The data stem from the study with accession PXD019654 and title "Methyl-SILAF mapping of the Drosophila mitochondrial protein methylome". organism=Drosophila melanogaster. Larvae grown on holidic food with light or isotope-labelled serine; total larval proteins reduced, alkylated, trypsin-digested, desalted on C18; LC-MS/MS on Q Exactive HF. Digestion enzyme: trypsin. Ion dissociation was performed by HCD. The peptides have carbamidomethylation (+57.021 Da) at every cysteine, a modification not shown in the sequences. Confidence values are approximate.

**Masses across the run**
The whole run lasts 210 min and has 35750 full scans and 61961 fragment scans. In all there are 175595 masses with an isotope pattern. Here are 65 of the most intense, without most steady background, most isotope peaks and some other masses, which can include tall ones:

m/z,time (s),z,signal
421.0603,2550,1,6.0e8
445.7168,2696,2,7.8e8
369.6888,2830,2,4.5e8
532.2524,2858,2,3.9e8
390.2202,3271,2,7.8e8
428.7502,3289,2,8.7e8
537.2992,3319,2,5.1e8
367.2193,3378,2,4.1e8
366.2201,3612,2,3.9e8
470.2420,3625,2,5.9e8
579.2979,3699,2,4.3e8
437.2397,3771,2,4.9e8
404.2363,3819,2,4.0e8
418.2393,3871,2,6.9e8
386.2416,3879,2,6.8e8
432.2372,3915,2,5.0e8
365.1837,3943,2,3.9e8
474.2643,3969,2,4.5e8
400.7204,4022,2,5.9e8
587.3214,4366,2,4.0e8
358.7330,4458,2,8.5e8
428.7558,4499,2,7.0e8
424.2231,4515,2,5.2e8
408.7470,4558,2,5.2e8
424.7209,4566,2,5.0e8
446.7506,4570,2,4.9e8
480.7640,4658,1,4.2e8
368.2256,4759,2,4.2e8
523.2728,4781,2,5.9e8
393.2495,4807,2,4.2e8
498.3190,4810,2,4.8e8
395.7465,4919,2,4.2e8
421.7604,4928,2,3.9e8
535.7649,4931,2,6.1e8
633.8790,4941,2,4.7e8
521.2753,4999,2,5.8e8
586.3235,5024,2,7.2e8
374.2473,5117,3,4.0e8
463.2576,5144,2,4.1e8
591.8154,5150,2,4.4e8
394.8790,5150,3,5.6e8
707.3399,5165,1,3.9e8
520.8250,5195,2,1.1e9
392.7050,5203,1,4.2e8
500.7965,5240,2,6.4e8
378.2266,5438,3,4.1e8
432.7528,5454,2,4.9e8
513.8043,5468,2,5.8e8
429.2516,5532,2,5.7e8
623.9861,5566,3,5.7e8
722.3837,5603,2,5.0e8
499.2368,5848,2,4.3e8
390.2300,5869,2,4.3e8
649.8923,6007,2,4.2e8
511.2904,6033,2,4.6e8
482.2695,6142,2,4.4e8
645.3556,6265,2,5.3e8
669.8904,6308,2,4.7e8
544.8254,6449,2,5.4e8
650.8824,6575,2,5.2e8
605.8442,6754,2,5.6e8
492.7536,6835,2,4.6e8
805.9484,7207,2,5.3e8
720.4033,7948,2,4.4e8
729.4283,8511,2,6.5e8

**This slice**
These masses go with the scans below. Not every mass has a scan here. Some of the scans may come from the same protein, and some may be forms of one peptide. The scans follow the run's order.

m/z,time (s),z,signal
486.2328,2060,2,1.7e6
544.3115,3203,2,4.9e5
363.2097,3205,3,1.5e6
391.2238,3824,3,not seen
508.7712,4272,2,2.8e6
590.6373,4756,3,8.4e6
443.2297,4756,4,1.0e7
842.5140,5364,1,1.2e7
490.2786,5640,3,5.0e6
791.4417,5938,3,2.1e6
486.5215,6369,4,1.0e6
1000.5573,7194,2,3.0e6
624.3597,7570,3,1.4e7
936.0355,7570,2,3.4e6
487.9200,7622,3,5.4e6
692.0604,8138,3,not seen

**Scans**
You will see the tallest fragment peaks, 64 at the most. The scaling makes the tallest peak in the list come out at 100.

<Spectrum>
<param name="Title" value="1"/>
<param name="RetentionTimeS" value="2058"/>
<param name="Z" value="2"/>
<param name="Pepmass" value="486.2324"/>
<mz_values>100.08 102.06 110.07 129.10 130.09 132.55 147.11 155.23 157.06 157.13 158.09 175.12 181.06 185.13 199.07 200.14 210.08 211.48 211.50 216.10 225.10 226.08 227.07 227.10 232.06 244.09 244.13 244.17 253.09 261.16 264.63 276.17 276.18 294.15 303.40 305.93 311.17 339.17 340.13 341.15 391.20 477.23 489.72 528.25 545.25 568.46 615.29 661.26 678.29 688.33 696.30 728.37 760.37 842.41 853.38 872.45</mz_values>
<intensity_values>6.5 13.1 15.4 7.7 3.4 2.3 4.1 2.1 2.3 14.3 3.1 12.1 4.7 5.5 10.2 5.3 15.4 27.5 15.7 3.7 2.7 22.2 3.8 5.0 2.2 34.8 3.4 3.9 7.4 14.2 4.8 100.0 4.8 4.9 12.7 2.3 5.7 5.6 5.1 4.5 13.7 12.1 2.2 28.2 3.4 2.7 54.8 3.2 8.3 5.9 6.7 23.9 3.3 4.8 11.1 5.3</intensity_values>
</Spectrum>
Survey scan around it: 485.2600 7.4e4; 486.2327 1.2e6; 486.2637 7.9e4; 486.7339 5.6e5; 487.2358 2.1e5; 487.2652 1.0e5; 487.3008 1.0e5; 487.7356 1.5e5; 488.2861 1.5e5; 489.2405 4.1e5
Plausible peptides: {"ENLSHDTR": "99%"}
Annotated peaks: 175.12 y1 | 276.17 y2 | 391.20 y3 | 528.25 y4 | 264.63 y4²⁺ | 615.29 y5 | 728.37 y6 | 842.41 y7 | 244.09 b2 | 696.30 b6 | 158.09 y1-NH3 | 226.08 b2-H2O | 227.07 b2-NH3 | 339.17 b3-H2O | 678.29 b6-H2O | 102.06 a1 | 216.10 a2 | 477.23 p-H2O²⁺ | 225.10 internal SH | 253.09 internal HD | 340.13 internal SHD | 110.07 immonium H

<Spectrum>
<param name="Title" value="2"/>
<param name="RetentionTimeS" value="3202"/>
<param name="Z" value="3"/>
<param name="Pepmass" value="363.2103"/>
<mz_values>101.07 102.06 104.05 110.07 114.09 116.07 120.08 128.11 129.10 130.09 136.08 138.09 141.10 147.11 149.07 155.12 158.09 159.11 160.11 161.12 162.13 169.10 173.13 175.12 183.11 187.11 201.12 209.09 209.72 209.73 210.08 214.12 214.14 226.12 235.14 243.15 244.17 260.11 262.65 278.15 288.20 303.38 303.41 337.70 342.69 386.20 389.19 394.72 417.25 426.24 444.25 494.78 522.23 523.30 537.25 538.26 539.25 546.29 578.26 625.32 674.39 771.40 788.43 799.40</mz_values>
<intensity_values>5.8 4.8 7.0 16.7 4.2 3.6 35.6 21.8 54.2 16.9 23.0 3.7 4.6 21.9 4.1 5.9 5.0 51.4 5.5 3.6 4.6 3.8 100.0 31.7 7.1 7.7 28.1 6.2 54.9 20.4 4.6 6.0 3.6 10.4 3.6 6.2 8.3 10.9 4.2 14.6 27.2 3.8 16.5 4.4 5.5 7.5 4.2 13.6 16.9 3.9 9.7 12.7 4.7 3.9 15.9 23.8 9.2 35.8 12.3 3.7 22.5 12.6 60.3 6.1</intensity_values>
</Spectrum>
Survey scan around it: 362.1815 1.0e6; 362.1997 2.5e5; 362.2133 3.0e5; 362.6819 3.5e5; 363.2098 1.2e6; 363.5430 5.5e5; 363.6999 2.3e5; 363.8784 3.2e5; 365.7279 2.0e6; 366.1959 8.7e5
Plausible peptides: {"VTVNKEELR": "99%"}
Annotated peaks: 175.12 y1 | 288.20 y2 | 417.25 y3 | 546.29 y4 | 674.39 y5 | 337.70 y5²⁺ | 788.43 y6 | 394.72 y6²⁺ | 444.25 y7²⁺ | 494.78 y8²⁺ | 201.12 b2 | 158.09 y1-NH3 | 771.40 y6-NH3 | 386.20 y6-NH3²⁺ | 183.11 b2-H2O | 173.13 a2 | 214.12 internal VN | 243.15 internal NK | 102.06 immonium E

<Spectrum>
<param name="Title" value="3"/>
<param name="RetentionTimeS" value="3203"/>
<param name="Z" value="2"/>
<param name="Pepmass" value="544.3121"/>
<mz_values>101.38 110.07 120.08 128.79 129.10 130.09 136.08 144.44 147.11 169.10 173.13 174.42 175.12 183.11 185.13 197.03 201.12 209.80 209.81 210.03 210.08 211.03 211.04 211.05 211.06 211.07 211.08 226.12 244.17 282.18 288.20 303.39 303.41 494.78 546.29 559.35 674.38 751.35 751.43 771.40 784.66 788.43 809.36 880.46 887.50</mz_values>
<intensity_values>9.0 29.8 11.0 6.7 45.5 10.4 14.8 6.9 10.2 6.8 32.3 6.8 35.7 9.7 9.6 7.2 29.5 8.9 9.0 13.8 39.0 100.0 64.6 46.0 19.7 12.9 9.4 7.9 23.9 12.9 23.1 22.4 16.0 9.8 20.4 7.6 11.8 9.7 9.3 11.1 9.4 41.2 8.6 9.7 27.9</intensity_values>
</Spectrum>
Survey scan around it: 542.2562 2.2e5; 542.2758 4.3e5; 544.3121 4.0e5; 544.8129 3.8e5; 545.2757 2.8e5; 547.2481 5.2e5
The same neutral mass as scan 2, at another charge and at about the same time. Shared peaks include that scan's b2, y1, y2, y4, y5, y6 and y8²⁺.
Plausible peptides: {"VTVNKEELR": "99%"}
Annotated peaks: 175.12 y1 | 288.20 y2 | 546.29 y4 | 674.38 y5 | 788.43 y6 | 887.50 y7 | 494.78 y8²⁺ | 201.12 b2 | 771.40 y6-NH3 | 183.11 b2-H2O | 282.18 b3-H2O | 173.13 a2

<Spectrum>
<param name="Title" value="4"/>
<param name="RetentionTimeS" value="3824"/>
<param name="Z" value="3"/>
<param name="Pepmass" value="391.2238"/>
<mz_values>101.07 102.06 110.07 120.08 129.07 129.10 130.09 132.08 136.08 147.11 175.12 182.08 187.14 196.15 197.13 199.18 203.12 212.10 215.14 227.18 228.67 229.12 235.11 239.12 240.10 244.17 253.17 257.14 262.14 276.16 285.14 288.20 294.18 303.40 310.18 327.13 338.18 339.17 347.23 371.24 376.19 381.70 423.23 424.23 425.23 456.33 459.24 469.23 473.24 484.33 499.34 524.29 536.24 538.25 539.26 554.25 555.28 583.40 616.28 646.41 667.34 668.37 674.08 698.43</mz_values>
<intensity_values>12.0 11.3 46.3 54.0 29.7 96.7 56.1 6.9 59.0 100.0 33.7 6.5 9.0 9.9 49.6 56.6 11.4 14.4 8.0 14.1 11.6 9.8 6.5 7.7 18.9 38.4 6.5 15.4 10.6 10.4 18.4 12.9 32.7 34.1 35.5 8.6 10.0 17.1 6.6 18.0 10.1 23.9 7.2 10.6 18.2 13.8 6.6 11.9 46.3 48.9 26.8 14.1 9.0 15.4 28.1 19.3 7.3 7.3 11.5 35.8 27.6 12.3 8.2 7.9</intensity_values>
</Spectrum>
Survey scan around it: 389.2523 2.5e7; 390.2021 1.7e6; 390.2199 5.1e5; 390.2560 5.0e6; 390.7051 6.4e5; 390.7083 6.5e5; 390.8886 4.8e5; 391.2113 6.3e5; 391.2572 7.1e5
Plausible peptides: {"LRTLVDPNDK picked at isotope +1": "99%"}
Annotated peaks: 147.11 y1 | 262.14 y2 | 376.19 y3 | 473.24 y4 | 371.24 b3 | 484.33 b4 | 583.40 b5 | 698.43 b6 | 129.10 y1-H2O | 130.09 y1-NH3 | 253.17 b2-NH3 | 456.33 a4 | 327.13 internal DPN

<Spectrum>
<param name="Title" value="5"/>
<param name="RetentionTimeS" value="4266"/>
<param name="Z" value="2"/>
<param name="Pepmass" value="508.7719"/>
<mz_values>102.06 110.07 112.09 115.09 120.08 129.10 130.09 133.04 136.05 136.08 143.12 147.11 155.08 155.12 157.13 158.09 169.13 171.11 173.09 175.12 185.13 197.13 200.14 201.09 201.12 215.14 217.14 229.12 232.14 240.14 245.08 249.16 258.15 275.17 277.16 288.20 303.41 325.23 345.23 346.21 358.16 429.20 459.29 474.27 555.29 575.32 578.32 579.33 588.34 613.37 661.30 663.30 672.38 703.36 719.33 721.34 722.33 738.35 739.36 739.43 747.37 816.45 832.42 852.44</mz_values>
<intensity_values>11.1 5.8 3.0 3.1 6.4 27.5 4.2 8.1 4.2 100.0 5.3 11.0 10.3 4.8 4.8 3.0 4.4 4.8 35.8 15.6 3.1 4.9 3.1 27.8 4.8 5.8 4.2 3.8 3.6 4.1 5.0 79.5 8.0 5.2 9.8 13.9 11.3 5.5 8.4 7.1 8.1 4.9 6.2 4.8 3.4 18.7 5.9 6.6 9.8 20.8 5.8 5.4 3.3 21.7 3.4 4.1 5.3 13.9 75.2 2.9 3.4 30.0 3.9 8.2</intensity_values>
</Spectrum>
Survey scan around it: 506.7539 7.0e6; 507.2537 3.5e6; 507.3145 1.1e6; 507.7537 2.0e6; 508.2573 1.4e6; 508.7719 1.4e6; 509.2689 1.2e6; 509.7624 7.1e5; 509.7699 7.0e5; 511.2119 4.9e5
Plausible peptides: {"AELDELAQK": "90%"}
Annotated peaks: 147.11 y1 | 275.17 y2 | 346.21 y3 | 459.29 y4 | 588.34 y5 | 703.36 y6 | 816.45 y7 | 201.09 b2 | 429.20 b4 | 129.10 y1-H2O | 130.09 y1-NH3 | 258.15 y2-NH3 | 173.09 a2 | 358.16 internal ELD | 102.06 immonium E

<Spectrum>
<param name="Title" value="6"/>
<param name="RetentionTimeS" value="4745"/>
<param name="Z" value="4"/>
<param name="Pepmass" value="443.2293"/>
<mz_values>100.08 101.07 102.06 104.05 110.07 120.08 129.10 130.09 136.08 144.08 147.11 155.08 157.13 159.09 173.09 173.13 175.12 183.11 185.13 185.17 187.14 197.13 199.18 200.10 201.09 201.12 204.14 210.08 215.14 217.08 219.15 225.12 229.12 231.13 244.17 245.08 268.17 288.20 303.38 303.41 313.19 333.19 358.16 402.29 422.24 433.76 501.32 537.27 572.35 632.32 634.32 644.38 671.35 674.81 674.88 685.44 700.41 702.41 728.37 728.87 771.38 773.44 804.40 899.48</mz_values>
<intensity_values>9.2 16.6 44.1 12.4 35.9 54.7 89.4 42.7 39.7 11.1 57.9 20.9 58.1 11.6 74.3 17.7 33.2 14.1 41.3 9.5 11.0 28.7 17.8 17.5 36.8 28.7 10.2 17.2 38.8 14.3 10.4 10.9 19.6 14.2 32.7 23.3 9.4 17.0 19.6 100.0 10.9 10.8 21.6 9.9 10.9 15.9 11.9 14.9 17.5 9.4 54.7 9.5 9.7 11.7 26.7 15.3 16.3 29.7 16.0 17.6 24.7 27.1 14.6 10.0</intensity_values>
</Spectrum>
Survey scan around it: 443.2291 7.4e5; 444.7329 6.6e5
Plausible peptides: {"AELDELAQKHPDQFK picked at isotope +1": "99%"}
Annotated peaks: 147.11 y1 | 422.24 y3 | 537.27 y4 | 634.32 y5 | 771.38 y6 | 899.48 y7 | 728.37 y12²⁺ | 201.09 b2 | 129.10 y1-H2O | 130.09 y1-NH3 | 173.09 a2 | 313.19 internal LAQ | 358.16 internal ELD | 101.07 immonium Q | 102.06 immonium E | 110.07 immonium H | 120.08 immonium F | 728.87 y12²⁺ isotope

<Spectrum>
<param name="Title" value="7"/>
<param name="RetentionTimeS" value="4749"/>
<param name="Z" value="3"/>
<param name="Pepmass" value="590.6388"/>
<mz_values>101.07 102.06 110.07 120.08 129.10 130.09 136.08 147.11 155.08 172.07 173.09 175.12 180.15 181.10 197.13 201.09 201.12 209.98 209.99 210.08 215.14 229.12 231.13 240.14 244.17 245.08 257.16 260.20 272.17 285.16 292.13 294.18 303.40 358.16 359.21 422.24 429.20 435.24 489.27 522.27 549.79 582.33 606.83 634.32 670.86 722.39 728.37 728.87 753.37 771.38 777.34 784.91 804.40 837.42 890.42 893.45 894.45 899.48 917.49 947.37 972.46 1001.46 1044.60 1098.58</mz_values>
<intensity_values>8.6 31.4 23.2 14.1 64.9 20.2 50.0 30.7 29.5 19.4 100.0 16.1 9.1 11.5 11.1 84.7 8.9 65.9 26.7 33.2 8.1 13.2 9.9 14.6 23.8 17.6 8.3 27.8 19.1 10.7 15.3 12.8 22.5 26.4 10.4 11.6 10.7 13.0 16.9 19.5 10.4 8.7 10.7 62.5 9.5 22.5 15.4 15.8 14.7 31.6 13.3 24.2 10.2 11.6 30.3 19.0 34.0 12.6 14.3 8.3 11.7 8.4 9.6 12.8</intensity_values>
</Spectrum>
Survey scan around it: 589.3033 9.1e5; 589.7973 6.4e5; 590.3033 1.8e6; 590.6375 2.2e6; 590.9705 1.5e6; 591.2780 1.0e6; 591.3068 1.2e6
Plausible peptides: {"AELDELAQKHPDQFK picked at isotope +1": "99%"}
Annotated peaks: 147.11 y1 | 294.18 y2 | 422.24 y3 | 634.32 y5 | 771.38 y6 | 899.48 y7 | 1098.58 y9 | 549.79 y9²⁺ | 670.86 y11²⁺ | 728.37 y12²⁺ | 784.91 y13²⁺ | 201.09 b2 | 429.20 b4 | 129.10 y1-H2O | 130.09 y1-NH3 | 753.37 y6-H2O | 173.09 a2 | 358.16 internal ELD | 101.07 immonium Q | 102.06 immonium E | 110.07 immonium H | 120.08 immonium F | 728.87 y12²⁺ isotope

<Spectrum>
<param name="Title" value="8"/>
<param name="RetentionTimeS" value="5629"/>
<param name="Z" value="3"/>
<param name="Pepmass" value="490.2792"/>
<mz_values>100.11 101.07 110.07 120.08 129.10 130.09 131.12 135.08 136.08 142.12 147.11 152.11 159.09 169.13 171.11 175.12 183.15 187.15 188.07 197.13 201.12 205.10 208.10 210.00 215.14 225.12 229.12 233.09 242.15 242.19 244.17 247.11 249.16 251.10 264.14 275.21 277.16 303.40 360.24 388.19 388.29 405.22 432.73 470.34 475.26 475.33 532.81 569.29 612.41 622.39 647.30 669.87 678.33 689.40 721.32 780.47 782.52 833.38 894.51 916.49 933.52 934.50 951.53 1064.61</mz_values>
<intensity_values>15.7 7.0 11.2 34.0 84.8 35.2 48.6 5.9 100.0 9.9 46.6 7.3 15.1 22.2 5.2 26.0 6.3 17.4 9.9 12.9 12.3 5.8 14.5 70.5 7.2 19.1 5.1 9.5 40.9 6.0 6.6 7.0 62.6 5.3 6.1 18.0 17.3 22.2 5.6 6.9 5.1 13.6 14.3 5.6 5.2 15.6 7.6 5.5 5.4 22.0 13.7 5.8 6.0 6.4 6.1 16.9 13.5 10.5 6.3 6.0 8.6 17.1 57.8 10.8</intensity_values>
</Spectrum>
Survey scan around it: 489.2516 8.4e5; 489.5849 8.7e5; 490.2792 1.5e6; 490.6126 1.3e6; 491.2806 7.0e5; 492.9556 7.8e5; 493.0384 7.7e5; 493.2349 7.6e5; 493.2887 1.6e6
Plausible peptides: {"LQYLGNGTFSIKK": "99%"}
Annotated peaks: 147.11 y1 | 275.21 y2 | 388.29 y3 | 475.33 y4 | 622.39 y5 | 780.47 y7 | 894.51 y8 | 951.53 y9 | 1064.61 y10 | 532.81 y10²⁺ | 242.15 b2 | 405.22 b3 | 129.10 y1-H2O | 130.09 y1-NH3 | 933.52 y9-H2O | 934.50 y9-NH3 | 669.87 y12-NH3²⁺ | 225.12 b2-NH3 | 388.19 b3-NH3 | 171.11 internal LG | 201.12 internal SI | 242.19 internal IK | 249.16 internal YL-CO | 277.16 internal YL | 101.07 immonium Q | 120.08 immonium F | 136.08 immonium Y

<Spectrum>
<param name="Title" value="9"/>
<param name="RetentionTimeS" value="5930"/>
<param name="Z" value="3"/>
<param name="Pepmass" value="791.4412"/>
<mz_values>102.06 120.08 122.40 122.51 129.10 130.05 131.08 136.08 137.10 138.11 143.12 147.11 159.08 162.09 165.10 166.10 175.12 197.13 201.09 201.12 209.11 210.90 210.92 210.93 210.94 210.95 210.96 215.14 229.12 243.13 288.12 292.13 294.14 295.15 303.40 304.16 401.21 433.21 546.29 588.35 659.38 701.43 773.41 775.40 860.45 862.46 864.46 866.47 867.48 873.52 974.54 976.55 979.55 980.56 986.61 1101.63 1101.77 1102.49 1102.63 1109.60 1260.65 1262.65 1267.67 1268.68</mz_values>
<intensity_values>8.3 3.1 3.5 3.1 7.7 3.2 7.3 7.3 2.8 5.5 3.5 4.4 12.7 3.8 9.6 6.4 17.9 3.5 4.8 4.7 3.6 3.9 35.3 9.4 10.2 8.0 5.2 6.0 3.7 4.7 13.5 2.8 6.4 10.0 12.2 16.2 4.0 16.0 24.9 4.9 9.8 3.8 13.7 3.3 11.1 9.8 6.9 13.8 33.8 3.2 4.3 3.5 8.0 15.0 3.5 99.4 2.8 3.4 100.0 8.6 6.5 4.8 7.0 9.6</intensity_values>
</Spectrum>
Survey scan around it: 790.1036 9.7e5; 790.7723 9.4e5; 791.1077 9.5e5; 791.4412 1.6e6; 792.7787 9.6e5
Plausible peptides: no confident match

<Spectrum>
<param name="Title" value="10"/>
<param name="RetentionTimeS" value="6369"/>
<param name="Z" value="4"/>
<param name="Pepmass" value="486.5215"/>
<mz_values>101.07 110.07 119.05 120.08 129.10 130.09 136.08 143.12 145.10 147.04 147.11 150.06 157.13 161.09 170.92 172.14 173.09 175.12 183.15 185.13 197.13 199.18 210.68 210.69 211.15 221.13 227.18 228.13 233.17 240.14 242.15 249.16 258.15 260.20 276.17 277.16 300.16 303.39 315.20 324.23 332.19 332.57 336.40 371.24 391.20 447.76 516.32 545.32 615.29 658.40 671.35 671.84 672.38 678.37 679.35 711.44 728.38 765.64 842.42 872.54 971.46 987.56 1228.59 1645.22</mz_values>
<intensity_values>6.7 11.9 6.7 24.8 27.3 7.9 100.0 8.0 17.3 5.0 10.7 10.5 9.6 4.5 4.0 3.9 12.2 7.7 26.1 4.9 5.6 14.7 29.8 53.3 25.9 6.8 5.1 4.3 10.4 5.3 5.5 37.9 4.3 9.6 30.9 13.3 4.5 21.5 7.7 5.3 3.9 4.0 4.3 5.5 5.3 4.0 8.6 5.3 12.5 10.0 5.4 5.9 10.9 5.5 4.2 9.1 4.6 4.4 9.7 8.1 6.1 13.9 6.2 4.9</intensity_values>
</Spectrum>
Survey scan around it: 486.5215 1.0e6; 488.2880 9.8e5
Plausible peptides: {"YLLPLIEKENLSHDTR picked at isotope +2": "99%"}
Annotated peaks: 175.12 y1 | 276.17 y2 | 391.20 y3 | 615.29 y5 | 842.42 y7 | 971.46 y8 | 1228.59 y10 | 671.35 y11²⁺ | 277.16 b2 | 249.16 a2 | 324.23 internal LLP | 110.07 immonium H | 136.08 immonium Y | 671.84 y11²⁺ isotope

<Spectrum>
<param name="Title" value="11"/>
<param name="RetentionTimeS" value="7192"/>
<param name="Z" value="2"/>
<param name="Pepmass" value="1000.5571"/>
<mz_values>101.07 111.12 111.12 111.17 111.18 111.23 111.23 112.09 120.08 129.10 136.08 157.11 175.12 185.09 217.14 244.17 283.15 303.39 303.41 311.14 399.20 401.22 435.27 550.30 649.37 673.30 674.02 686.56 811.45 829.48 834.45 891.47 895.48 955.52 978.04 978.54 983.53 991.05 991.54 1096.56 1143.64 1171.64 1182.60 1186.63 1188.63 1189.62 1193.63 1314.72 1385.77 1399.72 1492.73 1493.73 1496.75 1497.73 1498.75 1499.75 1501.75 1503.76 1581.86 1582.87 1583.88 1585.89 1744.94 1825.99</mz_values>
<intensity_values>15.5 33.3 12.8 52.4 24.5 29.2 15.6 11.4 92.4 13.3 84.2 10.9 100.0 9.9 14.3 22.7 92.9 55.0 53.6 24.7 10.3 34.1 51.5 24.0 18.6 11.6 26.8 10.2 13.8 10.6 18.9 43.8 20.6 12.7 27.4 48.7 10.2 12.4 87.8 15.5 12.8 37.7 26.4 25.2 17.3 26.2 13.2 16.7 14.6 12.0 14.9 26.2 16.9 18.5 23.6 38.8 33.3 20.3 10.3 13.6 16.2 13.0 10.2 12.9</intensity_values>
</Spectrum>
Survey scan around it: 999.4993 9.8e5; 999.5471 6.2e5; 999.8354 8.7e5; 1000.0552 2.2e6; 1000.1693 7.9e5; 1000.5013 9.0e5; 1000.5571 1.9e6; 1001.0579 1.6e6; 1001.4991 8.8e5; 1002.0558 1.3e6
Plausible peptides: {"RVNMIAGGTGITPMLQLAR picked at isotope +1": "85%"}
Annotated peaks: 175.12 y1 | 1314.72 y13 | 1385.77 y14 | 1171.64 b12 | 1399.72 b14 | 157.11 y1-H2O | 811.45 y7-NH3 | 1825.99 y18-NH3 | 1143.64 a12 | 991.05 p-H2O²⁺ | 991.54 p-NH3²⁺ | 101.07 immonium Q | 112.09 immonium R-NH3

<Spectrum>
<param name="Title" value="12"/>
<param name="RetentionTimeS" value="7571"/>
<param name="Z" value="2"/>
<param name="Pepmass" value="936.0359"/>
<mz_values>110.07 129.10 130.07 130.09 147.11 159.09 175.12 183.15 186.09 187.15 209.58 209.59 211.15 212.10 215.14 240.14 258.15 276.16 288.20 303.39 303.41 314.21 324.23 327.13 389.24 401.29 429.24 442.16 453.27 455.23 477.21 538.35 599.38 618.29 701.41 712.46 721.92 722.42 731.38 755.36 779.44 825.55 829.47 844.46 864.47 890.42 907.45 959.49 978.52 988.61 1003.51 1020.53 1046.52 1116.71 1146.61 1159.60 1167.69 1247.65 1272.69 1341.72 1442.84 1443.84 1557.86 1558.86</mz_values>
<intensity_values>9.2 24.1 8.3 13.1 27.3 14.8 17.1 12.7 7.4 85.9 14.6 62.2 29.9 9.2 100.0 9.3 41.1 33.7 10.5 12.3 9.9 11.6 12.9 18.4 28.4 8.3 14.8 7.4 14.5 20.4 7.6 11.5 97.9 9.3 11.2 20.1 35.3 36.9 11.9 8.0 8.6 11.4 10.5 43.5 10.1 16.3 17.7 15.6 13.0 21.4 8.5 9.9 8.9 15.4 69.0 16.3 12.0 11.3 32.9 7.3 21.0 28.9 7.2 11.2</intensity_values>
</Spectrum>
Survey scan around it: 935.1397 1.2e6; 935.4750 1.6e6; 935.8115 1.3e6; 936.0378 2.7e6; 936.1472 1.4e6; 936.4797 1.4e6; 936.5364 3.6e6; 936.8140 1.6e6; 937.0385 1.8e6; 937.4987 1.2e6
Plausible peptides: {"TLVDPNDKYLLPLIEK": "99%"}
Annotated peaks: 147.11 y1 | 276.16 y2 | 389.24 y3 | 599.38 y5 | 712.46 y6 | 825.55 y7 | 988.61 y8 | 1116.71 y9 | 1442.84 y12 | 721.92 y12²⁺ | 1557.86 y13 | 779.44 y13²⁺ | 215.14 b2 | 314.21 b3 | 429.24 b4 | 755.36 b7 | 1046.52 b9 | 1159.60 b10 | 1272.69 b11 | 129.10 y1-H2O | 130.09 y1-NH3 | 258.15 y2-H2O | 187.15 a2 | 183.15 internal LP-CO | 211.15 internal LP | 212.10 internal PN | 324.23 internal LLP | 327.13 internal DPN | 442.16 internal DPND | 453.27 internal PLIE | 455.23 internal PNDK | 618.29 internal PNDKY | 731.38 internal PNDKYL | 722.42 y12²⁺ isotope | 1443.84 y12 isotope | 1558.86 y13 isotope

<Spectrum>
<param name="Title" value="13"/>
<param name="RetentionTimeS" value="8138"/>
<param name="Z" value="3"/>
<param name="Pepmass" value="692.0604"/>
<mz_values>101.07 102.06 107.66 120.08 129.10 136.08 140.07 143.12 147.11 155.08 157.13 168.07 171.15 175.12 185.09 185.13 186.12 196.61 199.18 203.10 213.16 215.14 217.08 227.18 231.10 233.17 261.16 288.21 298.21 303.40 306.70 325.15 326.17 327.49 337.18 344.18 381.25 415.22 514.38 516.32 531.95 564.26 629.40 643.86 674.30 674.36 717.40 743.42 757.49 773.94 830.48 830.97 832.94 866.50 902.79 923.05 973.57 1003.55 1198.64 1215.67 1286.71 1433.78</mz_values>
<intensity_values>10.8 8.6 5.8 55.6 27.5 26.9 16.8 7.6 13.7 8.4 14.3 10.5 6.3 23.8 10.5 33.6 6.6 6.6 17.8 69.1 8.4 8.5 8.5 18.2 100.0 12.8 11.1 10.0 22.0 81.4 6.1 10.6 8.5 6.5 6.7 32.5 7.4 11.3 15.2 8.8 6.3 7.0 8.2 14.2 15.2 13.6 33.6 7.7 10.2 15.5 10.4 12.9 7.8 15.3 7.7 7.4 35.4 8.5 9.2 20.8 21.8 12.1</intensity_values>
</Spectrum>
Plausible peptides: {"TELALLFANQSEKDILLR": "99%"}
Annotated peaks: 175.12 y1 | 288.21 y2 | 514.38 y4 | 629.40 y5 | 757.49 y6 | 973.57 y8 | 1215.67 y10 | 1286.71 y11 | 643.86 y11²⁺ | 1433.78 y12 | 717.40 y12²⁺ | 773.94 y13²⁺ | 830.48 y14²⁺ | 231.10 b2 | 344.18 b3 | 415.22 b4 | 1198.64 y10-NH3 | 326.17 b3-H2O | 203.10 a2 | 157.13 internal LA-CO | 185.13 internal LA | 199.18 internal LL-CO | 217.08 internal SE | 227.18 internal LL | 233.17 internal LF-CO | 261.16 internal LF | 298.21 internal LAL | 101.07 immonium Q | 102.06 immonium E | 120.08 immonium F | 830.97 y14²⁺ isotope

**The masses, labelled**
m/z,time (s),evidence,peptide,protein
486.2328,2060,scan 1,ENLSHDTR,NADH-cytochrome b5 reductase (X2JGK6)
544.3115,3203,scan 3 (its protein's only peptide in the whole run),VTVNKEELR,SelR (rests on one peptide)
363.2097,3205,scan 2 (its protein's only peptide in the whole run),VTVNKEELR,SelR (rests on one peptide)
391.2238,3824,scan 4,LRTLVDPNDK picked at isotope +1,NADH-cytochrome b5 reductase (X2JGK6)
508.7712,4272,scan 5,AELDELAQK,NADH-cytochrome b5 reductase (X2JGK6)
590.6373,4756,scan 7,AELDELAQKHPDQFK picked at isotope +1,NADH-cytochrome b5 reductase (X2JGK6)
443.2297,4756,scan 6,AELDELAQKHPDQFK picked at isotope +1,NADH-cytochrome b5 reductase (X2JGK6)
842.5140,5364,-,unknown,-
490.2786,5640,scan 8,LQYLGNGTFSIKK,NADH-cytochrome b5 reductase (X2JGK6)
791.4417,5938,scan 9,unknown,-
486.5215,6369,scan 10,YLLPLIEKENLSHDTR picked at isotope +2,NADH-cytochrome b5 reductase (X2JGK6)
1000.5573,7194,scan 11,RVNMIAGGTGITPMLQLAR picked at isotope +1,NADH-cytochrome b5 reductase (X2JGK6)
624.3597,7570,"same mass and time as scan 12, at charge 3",TLVDPNDKYLLPLIEK,NADH-cytochrome b5 reductase (X2JGK6)
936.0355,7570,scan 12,TLVDPNDKYLLPLIEK,NADH-cytochrome b5 reductase (X2JGK6)
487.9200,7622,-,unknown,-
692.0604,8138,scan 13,TELALLFANQSEKDILLR,NADH-cytochrome b5 reductase (X2JGK6)

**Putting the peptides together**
- Scans 1, 4, 5, 6, 7, 8, 10, 11, 12 and 13: 9 peptides of NADH-cytochrome b5 reductase (Dmel\CG5946, X2JGK6). These scans cover residues 47-72, 163-175, 188-206 and 217-249 of its 330 residues.